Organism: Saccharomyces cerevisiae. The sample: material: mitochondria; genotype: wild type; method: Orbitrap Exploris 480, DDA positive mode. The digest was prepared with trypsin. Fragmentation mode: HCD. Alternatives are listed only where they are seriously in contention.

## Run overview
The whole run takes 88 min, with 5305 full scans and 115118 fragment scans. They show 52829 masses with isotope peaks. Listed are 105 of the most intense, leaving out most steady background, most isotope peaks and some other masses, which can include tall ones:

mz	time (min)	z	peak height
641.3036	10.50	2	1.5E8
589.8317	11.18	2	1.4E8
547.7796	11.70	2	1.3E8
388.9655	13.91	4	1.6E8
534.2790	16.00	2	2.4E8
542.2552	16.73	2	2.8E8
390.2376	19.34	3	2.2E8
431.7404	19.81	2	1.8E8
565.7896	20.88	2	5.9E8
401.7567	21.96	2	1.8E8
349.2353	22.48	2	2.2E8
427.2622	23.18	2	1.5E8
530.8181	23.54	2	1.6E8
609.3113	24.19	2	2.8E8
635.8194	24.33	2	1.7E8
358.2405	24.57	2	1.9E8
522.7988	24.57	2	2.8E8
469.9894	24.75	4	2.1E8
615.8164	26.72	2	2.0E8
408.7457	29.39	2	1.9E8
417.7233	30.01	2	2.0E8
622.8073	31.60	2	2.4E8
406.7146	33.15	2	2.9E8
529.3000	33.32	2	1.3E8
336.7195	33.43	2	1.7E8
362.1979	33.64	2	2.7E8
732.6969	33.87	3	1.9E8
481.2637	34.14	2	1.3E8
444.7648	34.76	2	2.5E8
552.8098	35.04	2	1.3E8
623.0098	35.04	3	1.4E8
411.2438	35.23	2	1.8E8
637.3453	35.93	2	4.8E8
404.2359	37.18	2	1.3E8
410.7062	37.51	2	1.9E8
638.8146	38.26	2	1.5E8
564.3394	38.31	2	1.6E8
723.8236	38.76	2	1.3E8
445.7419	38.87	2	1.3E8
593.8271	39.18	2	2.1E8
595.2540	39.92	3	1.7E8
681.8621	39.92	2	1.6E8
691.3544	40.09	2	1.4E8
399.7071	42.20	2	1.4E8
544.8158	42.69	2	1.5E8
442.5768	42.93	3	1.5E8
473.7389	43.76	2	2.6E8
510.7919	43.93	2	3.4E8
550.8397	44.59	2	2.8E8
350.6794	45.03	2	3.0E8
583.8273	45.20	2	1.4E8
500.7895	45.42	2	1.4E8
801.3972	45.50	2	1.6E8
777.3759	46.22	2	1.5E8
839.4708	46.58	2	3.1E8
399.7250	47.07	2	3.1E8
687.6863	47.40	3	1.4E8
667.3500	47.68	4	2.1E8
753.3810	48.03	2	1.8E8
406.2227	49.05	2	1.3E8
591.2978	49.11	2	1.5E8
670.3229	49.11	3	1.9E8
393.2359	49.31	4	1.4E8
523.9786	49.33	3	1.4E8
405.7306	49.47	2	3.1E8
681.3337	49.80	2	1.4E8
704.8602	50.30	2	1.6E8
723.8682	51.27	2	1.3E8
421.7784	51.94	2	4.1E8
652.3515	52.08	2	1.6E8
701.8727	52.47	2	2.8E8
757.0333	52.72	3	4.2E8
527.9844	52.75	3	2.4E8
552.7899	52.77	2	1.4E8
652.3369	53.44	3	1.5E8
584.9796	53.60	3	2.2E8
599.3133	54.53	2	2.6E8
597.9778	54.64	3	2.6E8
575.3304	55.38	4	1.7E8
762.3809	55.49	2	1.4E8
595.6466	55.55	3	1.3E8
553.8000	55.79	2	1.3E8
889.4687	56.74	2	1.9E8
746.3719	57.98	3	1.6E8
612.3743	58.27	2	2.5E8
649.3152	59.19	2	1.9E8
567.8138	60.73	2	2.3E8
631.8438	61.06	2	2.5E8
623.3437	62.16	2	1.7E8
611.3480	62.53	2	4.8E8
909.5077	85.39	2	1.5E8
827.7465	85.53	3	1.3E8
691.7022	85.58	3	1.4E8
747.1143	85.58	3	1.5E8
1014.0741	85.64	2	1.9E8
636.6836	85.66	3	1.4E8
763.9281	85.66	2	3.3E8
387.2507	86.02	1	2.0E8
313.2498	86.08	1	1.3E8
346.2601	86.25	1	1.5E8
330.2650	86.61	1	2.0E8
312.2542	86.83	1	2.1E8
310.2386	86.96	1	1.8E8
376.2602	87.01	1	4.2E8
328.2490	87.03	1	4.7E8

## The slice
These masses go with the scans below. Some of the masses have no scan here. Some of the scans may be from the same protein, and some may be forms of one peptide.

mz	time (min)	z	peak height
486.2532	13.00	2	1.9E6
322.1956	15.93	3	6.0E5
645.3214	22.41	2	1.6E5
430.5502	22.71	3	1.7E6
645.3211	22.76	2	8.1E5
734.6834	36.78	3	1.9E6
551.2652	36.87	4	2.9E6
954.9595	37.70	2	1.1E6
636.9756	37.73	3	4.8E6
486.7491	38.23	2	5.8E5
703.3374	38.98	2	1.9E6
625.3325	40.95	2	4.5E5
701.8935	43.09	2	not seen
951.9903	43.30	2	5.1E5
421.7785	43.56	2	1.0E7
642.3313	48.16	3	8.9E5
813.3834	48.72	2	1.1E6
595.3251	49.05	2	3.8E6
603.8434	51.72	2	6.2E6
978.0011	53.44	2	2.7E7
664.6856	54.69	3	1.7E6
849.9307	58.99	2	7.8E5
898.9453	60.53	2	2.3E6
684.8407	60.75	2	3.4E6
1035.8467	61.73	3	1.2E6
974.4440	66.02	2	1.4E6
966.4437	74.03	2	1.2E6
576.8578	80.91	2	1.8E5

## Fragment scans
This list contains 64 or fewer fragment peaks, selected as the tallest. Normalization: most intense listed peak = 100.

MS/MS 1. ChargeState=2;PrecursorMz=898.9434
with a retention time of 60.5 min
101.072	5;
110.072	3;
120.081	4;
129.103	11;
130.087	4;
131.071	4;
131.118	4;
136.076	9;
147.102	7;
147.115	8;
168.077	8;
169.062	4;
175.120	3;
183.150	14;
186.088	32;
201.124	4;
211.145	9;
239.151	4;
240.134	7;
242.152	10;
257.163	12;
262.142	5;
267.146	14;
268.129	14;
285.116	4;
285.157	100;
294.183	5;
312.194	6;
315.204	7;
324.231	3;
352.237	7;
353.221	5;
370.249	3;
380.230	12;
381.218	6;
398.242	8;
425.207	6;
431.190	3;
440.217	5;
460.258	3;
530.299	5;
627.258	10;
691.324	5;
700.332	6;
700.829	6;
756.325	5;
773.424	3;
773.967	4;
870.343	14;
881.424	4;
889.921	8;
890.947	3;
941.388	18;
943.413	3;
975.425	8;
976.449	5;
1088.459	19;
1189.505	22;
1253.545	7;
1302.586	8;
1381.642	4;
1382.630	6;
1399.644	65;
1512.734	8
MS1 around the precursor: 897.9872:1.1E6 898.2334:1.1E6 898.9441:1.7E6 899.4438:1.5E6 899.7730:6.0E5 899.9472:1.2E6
Top hit: QGVLPLTFANESDYDK (0.99)
Protein: Homocitrate dehydratase, mitochondrial (ACO2, P39533)
Peak annotations:
147.12  y1
262.14  y2
425.21  y3
627.26  y5
870.34  y7
941.39  y8
1088.46  y9
1189.51  y10
1302.59  y11
1399.64  y12
700.33  y12++
1512.73  y13
186.09  b2
285.16  b3
398.24  b4
129.10  y1-H2O
130.09  y1-NH3
1381.64  y12-H2O
1382.63  y12-NH3
691.32  y12-H2O++
168.08  b2-H2O
169.06  b2-NH3
267.15  b3-H2O
268.13  b3-NH3
380.23  b4-H2O
381.22  b4-NH3
101.07  a1
257.16  a3
370.25  a4
889.92  p-H2O++
183.15  internal LP-CO
211.15  internal LP
294.18  internal PLT-H2O
312.19  internal PLT
324.23  internal LPL
530.30  internal PLTFA
120.08  immonium F
136.08  immonium Y
700.83  y12++ iso1

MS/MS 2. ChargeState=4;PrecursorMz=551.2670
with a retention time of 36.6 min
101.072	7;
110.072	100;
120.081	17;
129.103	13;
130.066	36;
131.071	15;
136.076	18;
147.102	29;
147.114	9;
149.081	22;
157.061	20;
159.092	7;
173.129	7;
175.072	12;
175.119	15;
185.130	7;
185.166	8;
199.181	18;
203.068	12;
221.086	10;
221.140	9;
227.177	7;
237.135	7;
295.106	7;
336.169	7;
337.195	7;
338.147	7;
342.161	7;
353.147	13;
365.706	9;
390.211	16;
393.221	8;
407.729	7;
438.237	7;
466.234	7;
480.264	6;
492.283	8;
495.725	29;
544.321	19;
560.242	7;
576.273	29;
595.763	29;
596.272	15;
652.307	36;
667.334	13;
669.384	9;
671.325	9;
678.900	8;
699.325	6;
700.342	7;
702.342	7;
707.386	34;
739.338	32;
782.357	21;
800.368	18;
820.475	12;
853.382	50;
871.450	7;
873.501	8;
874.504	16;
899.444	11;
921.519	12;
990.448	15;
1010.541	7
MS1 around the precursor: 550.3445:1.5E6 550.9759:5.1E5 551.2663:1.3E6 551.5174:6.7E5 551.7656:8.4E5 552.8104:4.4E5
Top hit: SDGRPWTVIAEHNYGEGSAR (0.99)
Protein: Homocitrate dehydratase, mitochondrial (ACO2, P39533)
Peak annotations:
175.12  y1
390.21  y4
576.27  y6
739.34  y7
853.38  y8
990.45  y9
495.73  y9++
560.24  y10++
595.76  y11++
652.31  y12++
667.33  y18+++
203.07  b2
699.33  b6
800.37  b7
899.44  b8
782.36  b7-H2O
175.07  a2
671.33  a6
871.45  a8
185.13  internal IA
338.15  internal AEH
110.07  immonium H
136.08  immonium Y
159.09  immonium W
Another precursor seems to contribute: TGHALLHTLYGQALR, 3+, precursor 550.98. Ions: y5 544.32, y6 707.39, y7 820.48, y8 921.52

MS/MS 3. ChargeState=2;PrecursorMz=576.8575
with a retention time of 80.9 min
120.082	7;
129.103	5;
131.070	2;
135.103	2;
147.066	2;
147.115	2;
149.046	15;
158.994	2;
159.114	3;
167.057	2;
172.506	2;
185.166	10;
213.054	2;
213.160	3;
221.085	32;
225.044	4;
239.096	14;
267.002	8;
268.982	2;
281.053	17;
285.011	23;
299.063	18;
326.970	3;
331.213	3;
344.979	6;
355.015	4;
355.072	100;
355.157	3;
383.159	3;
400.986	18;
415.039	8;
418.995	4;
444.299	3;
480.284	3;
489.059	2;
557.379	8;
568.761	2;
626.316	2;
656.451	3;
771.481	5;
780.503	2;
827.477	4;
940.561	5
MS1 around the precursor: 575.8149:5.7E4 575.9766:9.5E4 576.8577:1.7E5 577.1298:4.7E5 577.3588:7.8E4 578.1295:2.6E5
Top hit: VILSFIGYLK (0.90)
Protein: Cytochrome b translational activator protein CBS1, mitochondrial (CBS1, P14066)
Peak annotations:
147.12  y1
480.28  y4
827.48  y7
940.56  y8
213.16  b2
129.10  y1-H2O
185.17  a2
120.08  immonium F

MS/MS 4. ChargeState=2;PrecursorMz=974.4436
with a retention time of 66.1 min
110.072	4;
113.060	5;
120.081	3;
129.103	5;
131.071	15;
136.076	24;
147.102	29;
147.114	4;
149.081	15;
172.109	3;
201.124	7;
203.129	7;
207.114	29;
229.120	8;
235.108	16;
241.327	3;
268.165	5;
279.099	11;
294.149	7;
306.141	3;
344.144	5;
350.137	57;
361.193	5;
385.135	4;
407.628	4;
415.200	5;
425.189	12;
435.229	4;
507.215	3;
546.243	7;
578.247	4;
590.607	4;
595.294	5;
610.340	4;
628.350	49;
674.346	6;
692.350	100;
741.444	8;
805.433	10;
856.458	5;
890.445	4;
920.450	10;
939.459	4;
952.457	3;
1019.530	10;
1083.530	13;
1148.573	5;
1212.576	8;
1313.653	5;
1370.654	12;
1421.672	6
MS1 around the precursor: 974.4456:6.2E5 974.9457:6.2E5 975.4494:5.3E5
Top hit: AYDLDGTEYDIPGLMM[Oxidation]K (0.95)
Protein: Homocitrate dehydratase, mitochondrial (ACO2, P39533)
Peak annotations:
147.11  y1
294.15  y2
425.19  y3
595.29  y5
692.35  y6
805.43  y7
920.45  y8
1083.53  y9
1212.58  y10
1370.65  y12
235.11  b2
350.14  b3
578.25  b5
129.10  y1-H2O
361.19  y3-CH4SO
628.35  y6-CH4SO
856.46  y8-CH4SO
1019.53  y9-CH4SO
1148.57  y10-CH4SO
1421.67  y13-CH4SO
207.11  a2
201.12  internal DL-CO
229.12  internal DL
268.17  internal IPG
279.10  internal YD
344.14  internal DLD
546.24  internal PGLMM[Oxidation]
136.08  immonium Y

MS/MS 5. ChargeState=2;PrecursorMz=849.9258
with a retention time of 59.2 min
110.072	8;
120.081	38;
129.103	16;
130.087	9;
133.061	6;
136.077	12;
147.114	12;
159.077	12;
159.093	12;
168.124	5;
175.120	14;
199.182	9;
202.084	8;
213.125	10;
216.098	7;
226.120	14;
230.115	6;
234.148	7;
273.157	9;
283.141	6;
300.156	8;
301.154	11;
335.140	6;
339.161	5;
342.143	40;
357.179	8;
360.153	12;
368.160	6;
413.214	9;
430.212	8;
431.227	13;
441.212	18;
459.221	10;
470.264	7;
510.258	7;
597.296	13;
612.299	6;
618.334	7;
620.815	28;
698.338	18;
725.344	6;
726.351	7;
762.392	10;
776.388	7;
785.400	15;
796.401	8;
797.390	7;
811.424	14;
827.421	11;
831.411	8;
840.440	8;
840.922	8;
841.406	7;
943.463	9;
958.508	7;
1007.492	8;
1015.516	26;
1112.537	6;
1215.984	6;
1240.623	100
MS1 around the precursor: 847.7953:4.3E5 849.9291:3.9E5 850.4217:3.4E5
Top hit: SASGGVPQGFITSFESK (0.99)
Protein: ATP-dependent RNA helicase SUV3, mitochondrial (SUV3, P32580)
Peak annotations:
147.11  y1
234.15  y2
510.26  y4
597.30  y5
698.34  y6
811.42  y7
1015.52  y9
1240.62  y11
620.82  y11++
159.08  b2
360.15  b5
459.22  b6
129.10  y1-H2O
130.09  y1-NH3
612.30  y11-NH3++
342.14  b5-H2O
441.21  b6-H2O
431.23  a6
840.92  p-H2O++
841.41  p-NH3++
202.08  internal SGG
216.10  internal ASG
226.12  internal PQ
283.14  internal PQG
301.15  internal SGGV
430.21  internal PQGF
120.08  immonium F

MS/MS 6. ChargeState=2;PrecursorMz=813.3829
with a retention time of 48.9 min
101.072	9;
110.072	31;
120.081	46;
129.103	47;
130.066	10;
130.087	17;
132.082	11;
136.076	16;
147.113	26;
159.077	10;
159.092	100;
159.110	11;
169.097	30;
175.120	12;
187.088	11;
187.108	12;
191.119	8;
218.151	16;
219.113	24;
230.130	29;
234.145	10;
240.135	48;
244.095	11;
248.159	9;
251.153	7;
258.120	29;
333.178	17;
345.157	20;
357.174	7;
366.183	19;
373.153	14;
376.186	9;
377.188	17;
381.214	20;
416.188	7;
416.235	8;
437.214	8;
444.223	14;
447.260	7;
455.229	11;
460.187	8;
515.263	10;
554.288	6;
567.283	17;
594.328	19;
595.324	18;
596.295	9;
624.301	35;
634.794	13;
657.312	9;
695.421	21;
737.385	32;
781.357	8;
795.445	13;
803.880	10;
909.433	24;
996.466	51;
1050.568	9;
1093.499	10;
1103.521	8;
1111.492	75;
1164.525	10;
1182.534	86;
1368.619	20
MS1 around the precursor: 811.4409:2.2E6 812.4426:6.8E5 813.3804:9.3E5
Top hit: VSAWADSGDIGGEFSK (0.99)
Protein: Probable proline--tRNA ligase, mitochondrial (AIM10, P39965)
Peak annotations:
147.11  y1
234.15  y2
381.21  y3
567.28  y5
624.30  y6
737.39  y7
909.43  y9
996.47  y10
1111.49  y11
1182.53  y12
1368.62  y13
187.11  b2
444.22  b4
515.26  b5
129.10  y1-H2O
130.09  y1-NH3
1164.53  y12-H2O
169.10  b2-H2O
240.14  b3-H2O
159.11  a2
159.08  internal SA
244.10  internal GGE
345.16  internal SAW
373.15  internal WAD
460.19  internal WADS
120.08  immonium F
159.09  immonium W

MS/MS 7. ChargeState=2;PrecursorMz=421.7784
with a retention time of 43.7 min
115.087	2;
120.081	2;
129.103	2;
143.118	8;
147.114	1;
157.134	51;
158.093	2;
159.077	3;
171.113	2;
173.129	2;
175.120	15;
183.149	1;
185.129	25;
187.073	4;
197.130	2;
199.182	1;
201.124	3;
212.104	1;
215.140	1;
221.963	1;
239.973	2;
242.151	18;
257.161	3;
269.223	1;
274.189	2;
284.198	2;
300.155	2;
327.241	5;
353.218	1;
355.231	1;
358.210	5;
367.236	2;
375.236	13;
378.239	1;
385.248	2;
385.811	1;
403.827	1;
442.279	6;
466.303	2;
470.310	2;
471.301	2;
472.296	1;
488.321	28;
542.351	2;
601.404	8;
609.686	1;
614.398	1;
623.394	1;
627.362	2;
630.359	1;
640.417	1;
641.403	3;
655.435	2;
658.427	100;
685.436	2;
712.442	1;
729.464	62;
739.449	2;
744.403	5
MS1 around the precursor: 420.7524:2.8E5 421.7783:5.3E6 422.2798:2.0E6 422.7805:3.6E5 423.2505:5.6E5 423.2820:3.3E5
Top hit: LAGLLTVR (0.99)
Protein: Homocitrate dehydratase, mitochondrial (ACO2, P39533)
Peak annotations:
175.12  y1
274.19  y2
375.24  y3
488.32  y4
601.40  y5
658.43  y6
729.46  y7
185.13  b2
242.15  b3
158.09  y1-NH3
257.16  y2-NH3
358.21  y3-NH3
470.31  y4-H2O
640.42  y6-H2O
641.40  y6-NH3
712.44  y7-NH3
157.13  a2
143.12  internal GL-CO
171.11  internal GL
173.13  internal TV-CO
197.13  internal LT-H2O
201.12  internal TV
215.14  internal LT
284.20  internal GLL
385.25  internal GLLT

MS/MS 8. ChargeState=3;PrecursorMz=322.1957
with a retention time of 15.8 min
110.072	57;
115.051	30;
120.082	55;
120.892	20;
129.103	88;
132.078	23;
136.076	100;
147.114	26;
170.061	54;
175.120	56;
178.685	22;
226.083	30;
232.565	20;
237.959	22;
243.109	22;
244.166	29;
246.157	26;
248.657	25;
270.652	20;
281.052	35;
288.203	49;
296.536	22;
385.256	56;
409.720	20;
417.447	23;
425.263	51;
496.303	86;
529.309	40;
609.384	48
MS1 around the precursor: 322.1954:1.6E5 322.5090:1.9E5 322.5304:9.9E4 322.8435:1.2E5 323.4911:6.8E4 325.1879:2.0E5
Top hit: INQLAHLR (0.99)
Protein: Cytochrome b translational activator protein CBS1, mitochondrial (CBS1, P14066)
Peak annotations:
175.12  y1
288.20  y2
425.26  y3
496.30  y4
248.66  y4++
609.38  y5
110.07  immonium H

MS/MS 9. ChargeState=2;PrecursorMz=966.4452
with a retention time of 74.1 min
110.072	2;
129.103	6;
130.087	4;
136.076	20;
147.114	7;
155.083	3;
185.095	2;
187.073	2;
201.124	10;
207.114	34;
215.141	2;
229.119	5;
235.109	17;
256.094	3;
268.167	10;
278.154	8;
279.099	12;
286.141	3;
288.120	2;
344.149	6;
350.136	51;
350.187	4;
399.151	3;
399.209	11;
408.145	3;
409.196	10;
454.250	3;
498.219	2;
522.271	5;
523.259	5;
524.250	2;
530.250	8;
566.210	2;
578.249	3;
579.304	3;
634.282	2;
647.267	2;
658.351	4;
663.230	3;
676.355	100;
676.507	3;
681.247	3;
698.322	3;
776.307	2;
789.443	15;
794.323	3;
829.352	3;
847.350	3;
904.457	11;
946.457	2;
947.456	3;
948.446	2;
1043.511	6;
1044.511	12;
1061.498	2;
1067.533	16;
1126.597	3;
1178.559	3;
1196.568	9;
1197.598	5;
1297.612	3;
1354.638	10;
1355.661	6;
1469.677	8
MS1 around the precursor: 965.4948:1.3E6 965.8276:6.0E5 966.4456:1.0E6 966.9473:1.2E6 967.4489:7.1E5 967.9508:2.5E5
Compared with scan 4, the neutral mass is about 16.00 Da lighter. Recurring here: scan 4's b2, b3, b5 and y1. Shifted by that mass: scan 4's y2 to 278.15, y3 to 409.20, y5 to 579.30, y6 to 676.36, y7 to 789.44.
Top hit: AYDLDGTEYDIPGLMMK (0.99)
Protein: Homocitrate dehydratase, mitochondrial (ACO2, P39533)
Peak annotations:
147.11  y1
278.15  y2
409.20  y3
522.27  y4
579.30  y5
676.36  y6
789.44  y7
904.46  y8
1067.53  y9
1196.57  y10
1297.61  y11
1354.64  y12
1469.68  y13
235.11  b2
350.14  b3
578.25  b5
129.10  y1-H2O
130.09  y1-NH3
1178.56  y10-H2O
847.35  b8-H2O
207.11  a2
155.08  internal PG
201.12  internal DL-CO
229.12  internal DL
268.17  internal IPG
279.10  internal YD
286.14  internal LDG
288.12  internal GTE
344.15  internal DLD
399.21  internal PGLM
530.25  internal PGLMM
136.08  immonium Y

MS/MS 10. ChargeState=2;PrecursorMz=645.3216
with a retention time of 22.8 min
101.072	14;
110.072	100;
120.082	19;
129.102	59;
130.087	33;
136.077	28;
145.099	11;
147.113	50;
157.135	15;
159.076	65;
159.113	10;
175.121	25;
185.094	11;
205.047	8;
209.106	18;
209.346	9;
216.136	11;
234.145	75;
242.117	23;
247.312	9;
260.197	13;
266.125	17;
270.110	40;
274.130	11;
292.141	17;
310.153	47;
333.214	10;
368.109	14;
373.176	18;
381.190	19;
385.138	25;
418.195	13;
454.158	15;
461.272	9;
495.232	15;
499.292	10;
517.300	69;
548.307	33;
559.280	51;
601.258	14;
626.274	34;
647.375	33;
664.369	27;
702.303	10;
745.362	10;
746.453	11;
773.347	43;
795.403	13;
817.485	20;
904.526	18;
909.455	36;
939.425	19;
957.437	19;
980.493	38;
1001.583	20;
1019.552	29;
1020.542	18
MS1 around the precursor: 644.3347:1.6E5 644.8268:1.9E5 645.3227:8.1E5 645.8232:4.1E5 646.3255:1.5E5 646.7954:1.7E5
Top hit: ATHANMFPSVSK (0.99)
Protein: Homocitrate dehydratase, mitochondrial (ACO2, P39533)
Peak annotations:
147.11  y1
234.15  y2
333.21  y3
517.30  y5
664.37  y6
795.40  y7
909.46  y8
980.49  y9
559.28  y10++
310.15  b3
381.19  b4
495.23  b5
626.27  b6
773.35  b7
957.44  b9
129.10  y1-H2O
130.09  y1-NH3
216.14  y2-H2O
499.29  y5-H2O
292.14  b3-H2O
939.43  b9-H2O
145.10  a2
185.09  internal PS
209.11  internal HA
110.07  immonium H
120.08  immonium F

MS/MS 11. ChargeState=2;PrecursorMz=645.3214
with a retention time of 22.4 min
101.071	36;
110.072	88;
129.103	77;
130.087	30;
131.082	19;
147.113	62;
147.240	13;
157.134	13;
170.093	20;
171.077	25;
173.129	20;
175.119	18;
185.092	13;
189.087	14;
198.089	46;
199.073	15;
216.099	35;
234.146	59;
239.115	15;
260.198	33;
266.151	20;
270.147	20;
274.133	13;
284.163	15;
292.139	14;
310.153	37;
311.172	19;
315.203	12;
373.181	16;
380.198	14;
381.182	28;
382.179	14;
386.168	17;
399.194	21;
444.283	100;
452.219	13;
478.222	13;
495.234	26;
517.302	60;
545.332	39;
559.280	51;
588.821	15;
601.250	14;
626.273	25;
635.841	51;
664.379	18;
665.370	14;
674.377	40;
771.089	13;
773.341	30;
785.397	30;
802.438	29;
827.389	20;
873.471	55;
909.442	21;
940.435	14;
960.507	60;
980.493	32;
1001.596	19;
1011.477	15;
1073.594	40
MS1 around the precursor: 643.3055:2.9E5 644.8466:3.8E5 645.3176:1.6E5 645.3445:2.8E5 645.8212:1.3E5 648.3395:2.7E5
Same precursor as scan 10 and at about the same time. Recurring here: that scan's b7, y1, y2, y5, y6, y8, y9 and y10++.
Top hit: ATHANMFPSVSK (0.99)
Protein: Homocitrate dehydratase, mitochondrial (ACO2, P39533)
Peak annotations:
147.11  y1
234.15  y2
517.30  y5
664.38  y6
909.44  y8
980.49  y9
559.28  y10++
310.15  b3
495.23  b5
626.27  b6
773.34  b7
129.10  y1-H2O
130.09  y1-NH3
315.20  y3-H2O
292.14  b3-H2O
266.15  internal PSV-H2O
284.16  internal PSV
110.07  immonium H

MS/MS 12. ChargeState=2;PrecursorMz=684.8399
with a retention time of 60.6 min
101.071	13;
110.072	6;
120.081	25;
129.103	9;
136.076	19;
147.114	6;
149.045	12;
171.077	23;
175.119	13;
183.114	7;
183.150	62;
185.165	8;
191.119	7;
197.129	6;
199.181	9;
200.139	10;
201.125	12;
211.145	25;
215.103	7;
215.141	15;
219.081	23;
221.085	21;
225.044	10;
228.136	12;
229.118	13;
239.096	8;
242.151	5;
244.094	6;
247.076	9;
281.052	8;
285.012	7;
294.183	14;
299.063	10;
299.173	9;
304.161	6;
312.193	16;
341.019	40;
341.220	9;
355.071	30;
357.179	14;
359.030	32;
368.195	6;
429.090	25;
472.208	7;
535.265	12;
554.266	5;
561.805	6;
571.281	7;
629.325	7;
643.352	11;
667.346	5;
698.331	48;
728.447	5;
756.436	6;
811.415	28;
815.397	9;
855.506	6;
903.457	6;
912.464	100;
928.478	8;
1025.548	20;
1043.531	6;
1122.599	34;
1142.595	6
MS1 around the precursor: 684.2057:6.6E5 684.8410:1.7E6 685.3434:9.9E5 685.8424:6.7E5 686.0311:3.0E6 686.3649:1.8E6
Top hit: DMPITIYQMTR (0.99)
Protein: Probable proline--tRNA ligase, mitochondrial (AIM10, P39965)
Peak annotations:
175.12  y1
535.27  y4
698.33  y5
811.42  y6
912.46  y7
1025.55  y8
1122.60  y9
561.81  y9++
247.08  b2
219.08  a2
294.18  internal PIT-H2O
312.19  internal PIT
101.07  immonium Q
136.08  immonium Y

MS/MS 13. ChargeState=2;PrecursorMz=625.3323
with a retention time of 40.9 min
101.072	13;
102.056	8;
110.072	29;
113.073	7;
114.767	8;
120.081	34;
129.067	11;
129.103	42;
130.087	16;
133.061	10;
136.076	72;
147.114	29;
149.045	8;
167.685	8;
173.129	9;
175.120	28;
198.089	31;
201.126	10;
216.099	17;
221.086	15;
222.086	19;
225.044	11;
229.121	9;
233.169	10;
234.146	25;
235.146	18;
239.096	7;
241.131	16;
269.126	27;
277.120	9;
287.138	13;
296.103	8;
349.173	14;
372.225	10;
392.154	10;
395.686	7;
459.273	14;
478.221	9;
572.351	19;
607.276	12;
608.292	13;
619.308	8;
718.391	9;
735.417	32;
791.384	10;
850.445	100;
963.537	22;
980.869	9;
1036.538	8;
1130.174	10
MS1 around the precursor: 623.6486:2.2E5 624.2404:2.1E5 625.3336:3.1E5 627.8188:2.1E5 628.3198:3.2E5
Top hit: AGSAIN[Deamidated]YIGNIR (0.99)
Protein: Homocitrate dehydratase, mitochondrial (ACO2, P39533)
Peak annotations:
175.12  y1
459.27  y4
572.35  y5
735.42  y6
850.45  y7
963.54  y8
129.07  b2
216.10  b3
287.14  b4
791.38  b8
718.39  y6-NH3
198.09  b3-H2O
269.13  b4-H2O
101.07  a2
201.13  internal IN[Deamidated]-CO
229.12  internal IN[Deamidated]
136.08  immonium Y

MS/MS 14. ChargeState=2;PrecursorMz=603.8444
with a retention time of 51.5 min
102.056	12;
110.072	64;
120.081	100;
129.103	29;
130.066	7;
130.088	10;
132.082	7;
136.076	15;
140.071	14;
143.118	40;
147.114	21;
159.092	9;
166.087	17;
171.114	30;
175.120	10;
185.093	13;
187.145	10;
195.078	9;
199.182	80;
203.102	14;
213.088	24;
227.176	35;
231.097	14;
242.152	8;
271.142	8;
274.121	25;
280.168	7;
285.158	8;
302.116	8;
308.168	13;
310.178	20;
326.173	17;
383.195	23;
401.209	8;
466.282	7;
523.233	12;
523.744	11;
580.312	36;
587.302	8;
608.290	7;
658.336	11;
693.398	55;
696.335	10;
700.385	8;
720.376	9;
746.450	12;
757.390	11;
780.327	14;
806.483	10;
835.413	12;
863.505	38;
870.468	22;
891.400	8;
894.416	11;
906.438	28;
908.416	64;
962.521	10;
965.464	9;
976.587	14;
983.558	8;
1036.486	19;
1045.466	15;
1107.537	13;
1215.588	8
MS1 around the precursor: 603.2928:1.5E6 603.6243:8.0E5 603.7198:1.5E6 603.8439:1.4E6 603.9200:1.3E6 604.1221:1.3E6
Top hit: ETLGIIGNVYK (0.99)
Protein: Mitochondrial pyrimidine nucleotide transporter RIM2 (RIM2, P38127)
Peak annotations:
147.11  y1
310.18  y2
580.31  y5
693.40  y6
806.48  y7
863.51  y8
976.59  y9
231.10  b2
401.21  b4
129.10  y1-H2O
130.09  y1-NH3
213.09  b2-H2O
326.17  b3-H2O
383.20  b4-H2O
102.06  a1
203.10  a2
271.14  internal GNV
285.16  internal IGN
136.08  immonium Y

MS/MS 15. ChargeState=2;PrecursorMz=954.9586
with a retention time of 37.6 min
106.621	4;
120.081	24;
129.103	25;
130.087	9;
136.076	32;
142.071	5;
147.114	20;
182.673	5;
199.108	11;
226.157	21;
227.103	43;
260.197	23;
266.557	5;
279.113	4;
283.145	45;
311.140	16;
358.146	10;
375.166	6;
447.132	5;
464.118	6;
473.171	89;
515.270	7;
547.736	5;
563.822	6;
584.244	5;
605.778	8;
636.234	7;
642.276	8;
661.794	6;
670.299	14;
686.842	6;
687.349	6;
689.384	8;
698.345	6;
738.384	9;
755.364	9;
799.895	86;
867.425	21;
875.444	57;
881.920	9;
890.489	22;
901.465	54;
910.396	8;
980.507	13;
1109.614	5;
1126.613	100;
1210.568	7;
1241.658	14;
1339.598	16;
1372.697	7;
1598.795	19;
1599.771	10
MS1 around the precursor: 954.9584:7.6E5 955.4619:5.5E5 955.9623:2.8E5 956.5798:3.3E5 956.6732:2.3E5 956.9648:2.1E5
Top hit: FYPEMDPKPDSNVEIK (0.99)
Protein: Homocitrate dehydratase, mitochondrial (ACO2, P39533)
Peak annotations:
147.11  y1
260.20  y2
689.38  y6
901.47  y8
1126.61  y10
563.82  y10++
1241.66  y11
1372.70  y12
686.84  y12++
1598.80  y14
799.90  y14++
311.14  b2
881.92  b15++
129.10  y1-H2O
130.09  y1-NH3
283.15  a2
199.11  internal PE-CO
226.16  internal PK
227.10  internal PE
358.15  internal PEM
473.17  internal PEMD
642.28  internal PDSNVE
120.08  immonium F
136.08  immonium Y
687.35  y12++ iso1

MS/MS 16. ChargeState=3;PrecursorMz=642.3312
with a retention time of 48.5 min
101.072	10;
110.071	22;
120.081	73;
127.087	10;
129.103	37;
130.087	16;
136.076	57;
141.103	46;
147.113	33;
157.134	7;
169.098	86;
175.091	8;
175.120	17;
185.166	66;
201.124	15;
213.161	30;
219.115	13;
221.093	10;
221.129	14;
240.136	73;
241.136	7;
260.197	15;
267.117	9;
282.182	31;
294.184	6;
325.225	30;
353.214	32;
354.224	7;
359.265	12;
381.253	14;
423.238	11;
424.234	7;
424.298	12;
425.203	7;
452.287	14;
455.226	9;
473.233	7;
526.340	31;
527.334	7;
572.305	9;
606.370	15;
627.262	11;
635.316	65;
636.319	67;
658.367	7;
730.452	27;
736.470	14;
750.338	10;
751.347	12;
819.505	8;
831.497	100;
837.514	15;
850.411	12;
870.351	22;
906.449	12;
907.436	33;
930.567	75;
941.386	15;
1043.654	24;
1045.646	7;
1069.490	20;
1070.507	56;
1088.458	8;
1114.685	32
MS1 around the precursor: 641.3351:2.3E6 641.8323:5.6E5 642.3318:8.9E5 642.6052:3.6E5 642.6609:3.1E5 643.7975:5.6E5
Against scan 1, the neutral mass is about 128.10 Da heavier. The peaks in common include scan 1's y1, y3, y5, y7, y8 and y9. Shifted by that mass: scan 1's b4 to 526.34 (b5 here).
Top hit: KQGVLPLTFANESDYDK (0.99)
Protein: Homocitrate dehydratase, mitochondrial (ACO2, P39533)
Peak annotations:
147.11  y1
425.20  y3
627.26  y5
870.35  y7
941.39  y8
1088.46  y9
526.34  b5
736.47  b7
837.51  b8
129.10  y1-H2O
130.09  y1-NH3
240.14  b2-NH3
606.37  b6-NH3
819.51  b8-H2O
636.32  p-H2O+++
101.07  immonium Q
120.08  immonium F
136.08  immonium Y

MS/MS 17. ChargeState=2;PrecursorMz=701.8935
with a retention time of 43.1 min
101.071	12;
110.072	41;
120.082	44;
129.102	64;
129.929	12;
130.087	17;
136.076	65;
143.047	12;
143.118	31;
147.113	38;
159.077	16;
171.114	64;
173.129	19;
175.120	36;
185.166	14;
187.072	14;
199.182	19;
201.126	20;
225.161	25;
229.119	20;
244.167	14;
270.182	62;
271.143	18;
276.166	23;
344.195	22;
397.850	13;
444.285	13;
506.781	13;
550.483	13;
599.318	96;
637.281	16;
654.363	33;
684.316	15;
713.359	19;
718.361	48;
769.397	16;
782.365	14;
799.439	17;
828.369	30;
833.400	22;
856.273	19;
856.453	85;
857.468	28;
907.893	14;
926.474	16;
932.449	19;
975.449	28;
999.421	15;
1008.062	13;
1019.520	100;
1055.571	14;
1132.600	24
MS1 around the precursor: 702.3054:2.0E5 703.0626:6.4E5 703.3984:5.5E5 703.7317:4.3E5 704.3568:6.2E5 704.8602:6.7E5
Top hit: VAVIYGSLPPETR selected as M+1 (0.99)
Protein: ATP-dependent RNA helicase SUV3, mitochondrial (SUV3, P32580)
Peak annotations:
175.12  y1
276.17  y2
599.32  y5
799.44  y7
856.45  y8
1019.52  y9
1132.60  y10
171.11  b2
270.18  b3
143.12  a2
173.13  internal SL-CO
201.13  internal SL
136.08  immonium Y

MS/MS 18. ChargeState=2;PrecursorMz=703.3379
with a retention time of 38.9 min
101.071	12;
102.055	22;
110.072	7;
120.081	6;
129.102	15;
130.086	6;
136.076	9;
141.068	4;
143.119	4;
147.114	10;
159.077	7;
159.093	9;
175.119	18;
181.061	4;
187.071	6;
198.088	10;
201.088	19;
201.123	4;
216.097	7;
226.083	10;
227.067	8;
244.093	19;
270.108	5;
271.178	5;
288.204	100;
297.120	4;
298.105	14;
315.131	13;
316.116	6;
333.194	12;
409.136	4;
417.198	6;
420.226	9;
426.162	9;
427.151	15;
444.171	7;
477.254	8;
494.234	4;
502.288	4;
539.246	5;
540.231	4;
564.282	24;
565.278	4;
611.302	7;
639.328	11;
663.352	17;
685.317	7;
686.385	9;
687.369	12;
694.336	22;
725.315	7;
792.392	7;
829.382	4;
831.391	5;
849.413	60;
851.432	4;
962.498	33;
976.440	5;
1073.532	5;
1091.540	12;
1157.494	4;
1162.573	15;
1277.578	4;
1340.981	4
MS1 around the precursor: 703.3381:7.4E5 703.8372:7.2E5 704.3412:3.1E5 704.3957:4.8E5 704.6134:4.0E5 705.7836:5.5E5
Top hit: QDAELGEVSGSWK (0.99)
Protein: Glutamyl-tRNA(Gln) amidotransferase subunit F, mitochondrial (GTF1, P53260)
Peak annotations:
147.11  y1
333.19  y2
420.23  y3
477.25  y4
564.28  y5
663.35  y6
792.39  y7
849.41  y8
962.50  y9
1091.54  y10
1162.57  y11
244.09  b2
315.13  b3
444.17  b4
129.10  y1-H2O
130.09  y1-NH3
1073.53  y10-H2O
226.08  b2-H2O
227.07  b2-NH3
297.12  b3-H2O
298.11  b3-NH3
426.16  b4-H2O
427.15  b4-NH3
539.25  b5-H2O
540.23  b5-NH3
725.32  b7-H2O
101.07  a1
216.10  a2
694.34  p-H2O++
159.08  internal DA-CO
187.07  internal DA
201.09  internal AE
316.12  internal DAE
102.06  immonium E
159.09  immonium W

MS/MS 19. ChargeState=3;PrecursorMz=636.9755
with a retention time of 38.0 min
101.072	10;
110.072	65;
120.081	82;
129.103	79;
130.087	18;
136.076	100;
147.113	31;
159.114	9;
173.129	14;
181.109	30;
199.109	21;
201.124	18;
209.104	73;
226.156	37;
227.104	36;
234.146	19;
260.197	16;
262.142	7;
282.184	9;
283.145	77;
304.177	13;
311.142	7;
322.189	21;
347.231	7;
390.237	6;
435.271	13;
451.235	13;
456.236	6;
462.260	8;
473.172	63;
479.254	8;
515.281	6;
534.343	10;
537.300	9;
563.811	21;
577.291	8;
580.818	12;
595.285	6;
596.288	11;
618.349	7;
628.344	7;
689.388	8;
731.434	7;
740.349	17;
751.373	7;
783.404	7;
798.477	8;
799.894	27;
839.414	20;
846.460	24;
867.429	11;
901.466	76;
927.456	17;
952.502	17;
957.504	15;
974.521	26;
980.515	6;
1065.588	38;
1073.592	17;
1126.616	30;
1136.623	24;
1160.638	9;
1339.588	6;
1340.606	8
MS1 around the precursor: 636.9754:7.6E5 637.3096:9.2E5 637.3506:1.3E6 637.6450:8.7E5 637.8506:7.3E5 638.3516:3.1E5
Same neutral mass as scan 15, in a different charge state and at about the same time. Shared peaks include scan 15's b2, y1, y2, y6, y8, y10, y10++ and y14++.
Top hit: FYPEMDPKPDSNVEIK (0.99)
Protein: Homocitrate dehydratase, mitochondrial (ACO2, P39533)
Peak annotations:
147.11  y1
260.20  y2
689.39  y6
901.47  y8
451.24  y8++
515.28  y9++
1126.62  y10
563.81  y10++
751.37  y13++
799.89  y14++
311.14  b2
129.10  y1-H2O
130.09  y1-NH3
283.15  a2
473.17  internal PEMD
120.08  immonium F
136.08  immonium Y
Another precursor seems to contribute: HALIVYDDLSK, 2+, precursor 637.35. Ions: b2 209.10, y2 234.15, b3 322.19, y3 347.23, b4 435.27, y4 462.26, b5 534.34, y6 740.35, y7 839.41, b8 927.46, y8 952.50, y9 1065.59, y10 1136.62

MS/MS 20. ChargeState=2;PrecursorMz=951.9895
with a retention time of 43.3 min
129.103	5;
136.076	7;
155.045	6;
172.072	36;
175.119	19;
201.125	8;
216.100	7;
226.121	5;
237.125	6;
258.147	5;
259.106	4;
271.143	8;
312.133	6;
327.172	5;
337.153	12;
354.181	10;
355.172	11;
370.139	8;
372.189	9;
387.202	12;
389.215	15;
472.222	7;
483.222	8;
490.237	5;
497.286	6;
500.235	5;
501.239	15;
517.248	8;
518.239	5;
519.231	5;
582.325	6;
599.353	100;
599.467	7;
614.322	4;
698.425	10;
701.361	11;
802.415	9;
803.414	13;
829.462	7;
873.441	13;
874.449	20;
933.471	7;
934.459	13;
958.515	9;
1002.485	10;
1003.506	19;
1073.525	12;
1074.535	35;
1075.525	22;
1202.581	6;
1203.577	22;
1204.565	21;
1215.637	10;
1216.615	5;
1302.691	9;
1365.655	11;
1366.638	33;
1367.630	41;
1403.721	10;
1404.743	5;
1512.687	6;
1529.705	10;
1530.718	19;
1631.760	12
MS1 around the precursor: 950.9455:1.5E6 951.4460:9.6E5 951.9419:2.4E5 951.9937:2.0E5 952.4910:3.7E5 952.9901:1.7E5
Top hit: GNSAGLTSGTVEMVPINQK (0.99)
Protein: ATP-dependent RNA helicase SUV3, mitochondrial (SUV3, P32580)
Peak annotations:
389.22  y3
599.35  y5
698.43  y6
829.46  y7
958.52  y8
1215.64  y11
1302.69  y12
1403.72  y13
172.07  b2
259.11  b3
129.10  y1-H2O
258.15  y2-NH3
372.19  y3-NH3
582.33  y5-NH3
155.05  b2-NH3
312.13  b4-H2O
370.14  b5-NH3
483.22  b6-NH3
216.10  internal SAG

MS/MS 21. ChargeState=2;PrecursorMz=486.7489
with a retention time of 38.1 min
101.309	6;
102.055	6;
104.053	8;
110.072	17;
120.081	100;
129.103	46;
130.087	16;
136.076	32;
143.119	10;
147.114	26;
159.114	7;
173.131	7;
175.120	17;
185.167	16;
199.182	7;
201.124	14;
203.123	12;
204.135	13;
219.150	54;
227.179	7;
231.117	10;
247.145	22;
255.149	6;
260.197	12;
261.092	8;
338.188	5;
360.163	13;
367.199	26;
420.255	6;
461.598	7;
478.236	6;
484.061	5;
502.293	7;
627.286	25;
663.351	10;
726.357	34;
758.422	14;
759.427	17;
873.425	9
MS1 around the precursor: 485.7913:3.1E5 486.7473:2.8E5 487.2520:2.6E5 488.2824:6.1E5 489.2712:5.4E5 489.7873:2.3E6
Top hit: VFVMEYGK (0.99)
Protein: Glycerophosphoinositol transporter 1 (GIT1, P25346)
Peak annotations:
147.11  y1
204.14  y2
367.20  y3
627.29  y5
726.36  y6
873.43  y7
247.15  b2
129.10  y1-H2O
130.09  y1-NH3
219.15  a2
478.24  p-NH3++
203.12  internal VM-CO
231.12  internal VM
261.09  internal ME
360.16  internal VME
102.06  immonium E
104.05  immonium M
120.08  immonium F
136.08  immonium Y

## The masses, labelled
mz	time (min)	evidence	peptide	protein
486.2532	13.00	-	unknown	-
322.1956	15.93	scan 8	INQLAHLR	CBS1
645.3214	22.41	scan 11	ATHANMFPSVSK	ACO2
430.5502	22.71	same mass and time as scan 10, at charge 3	ATHANMFPSVSK	ACO2
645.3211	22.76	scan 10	ATHANMFPSVSK	ACO2
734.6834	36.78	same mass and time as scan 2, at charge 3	SDGRPWTVIAEHNYGEGSAR	ACO2
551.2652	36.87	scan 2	SDGRPWTVIAEHNYGEGSAR	ACO2
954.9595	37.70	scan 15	FYPEMDPKPDSNVEIK	ACO2
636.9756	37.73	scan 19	FYPEMDPKPDSNVEIK	ACO2
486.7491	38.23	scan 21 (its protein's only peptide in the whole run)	VFVMEYGK	GIT1 (rests on one peptide)
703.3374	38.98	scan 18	QDAELGEVSGSWK	GTF1
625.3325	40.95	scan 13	AGSAIN[Deamidated]YIGNIR	ACO2
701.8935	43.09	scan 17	VAVIYGSLPPETR selected as M+1	SUV3
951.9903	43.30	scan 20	GNSAGLTSGTVEMVPINQK	SUV3
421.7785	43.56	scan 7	LAGLLTVR	ACO2
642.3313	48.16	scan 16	KQGVLPLTFANESDYDK	ACO2
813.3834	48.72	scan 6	VSAWADSGDIGGEFSK	AIM10
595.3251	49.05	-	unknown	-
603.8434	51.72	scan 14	ETLGIIGNVYK	RIM2
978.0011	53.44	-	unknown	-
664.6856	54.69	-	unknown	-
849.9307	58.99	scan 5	SASGGVPQGFITSFESK	SUV3
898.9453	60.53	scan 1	QGVLPLTFANESDYDK	ACO2
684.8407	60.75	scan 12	DMPITIYQMTR	AIM10
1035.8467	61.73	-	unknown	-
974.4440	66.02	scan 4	AYDLDGTEYDIPGLMM[Oxidation]K	ACO2
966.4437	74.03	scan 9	AYDLDGTEYDIPGLMMK	ACO2
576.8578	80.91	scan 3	VILSFIGYLK	CBS1

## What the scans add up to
- Scans 1, 2, 4, 7, 9, 10, 11, 13, 15, 16 and 19: 8 peptides of Homocitrate dehydratase, mitochondrial (ACO2, P39533). These scans cover residues 15-26, 248-255, 546-561, 635-651, 654-673, 703-719 and 775-786 of its 789 residues.
- Scans 3 and 8: 2 peptides of Cytochrome b translational activator protein CBS1, mitochondrial (CBS1, P14066). These scans cover residues 156-163 and 189-198 of its 229 residues.
- Scans 5, 17 and 20: 3 peptides of ATP-dependent RNA helicase SUV3, mitochondrial (SUV3, P32580). These scans cover residues 299-317, 427-439 and 506-522 of its 737 residues.
- Scans 6 and 12: 2 peptides of Probable proline--tRNA ligase, mitochondrial (AIM10, P39965). These scans cover residues 133-143 and 199-214 of its 576 residues.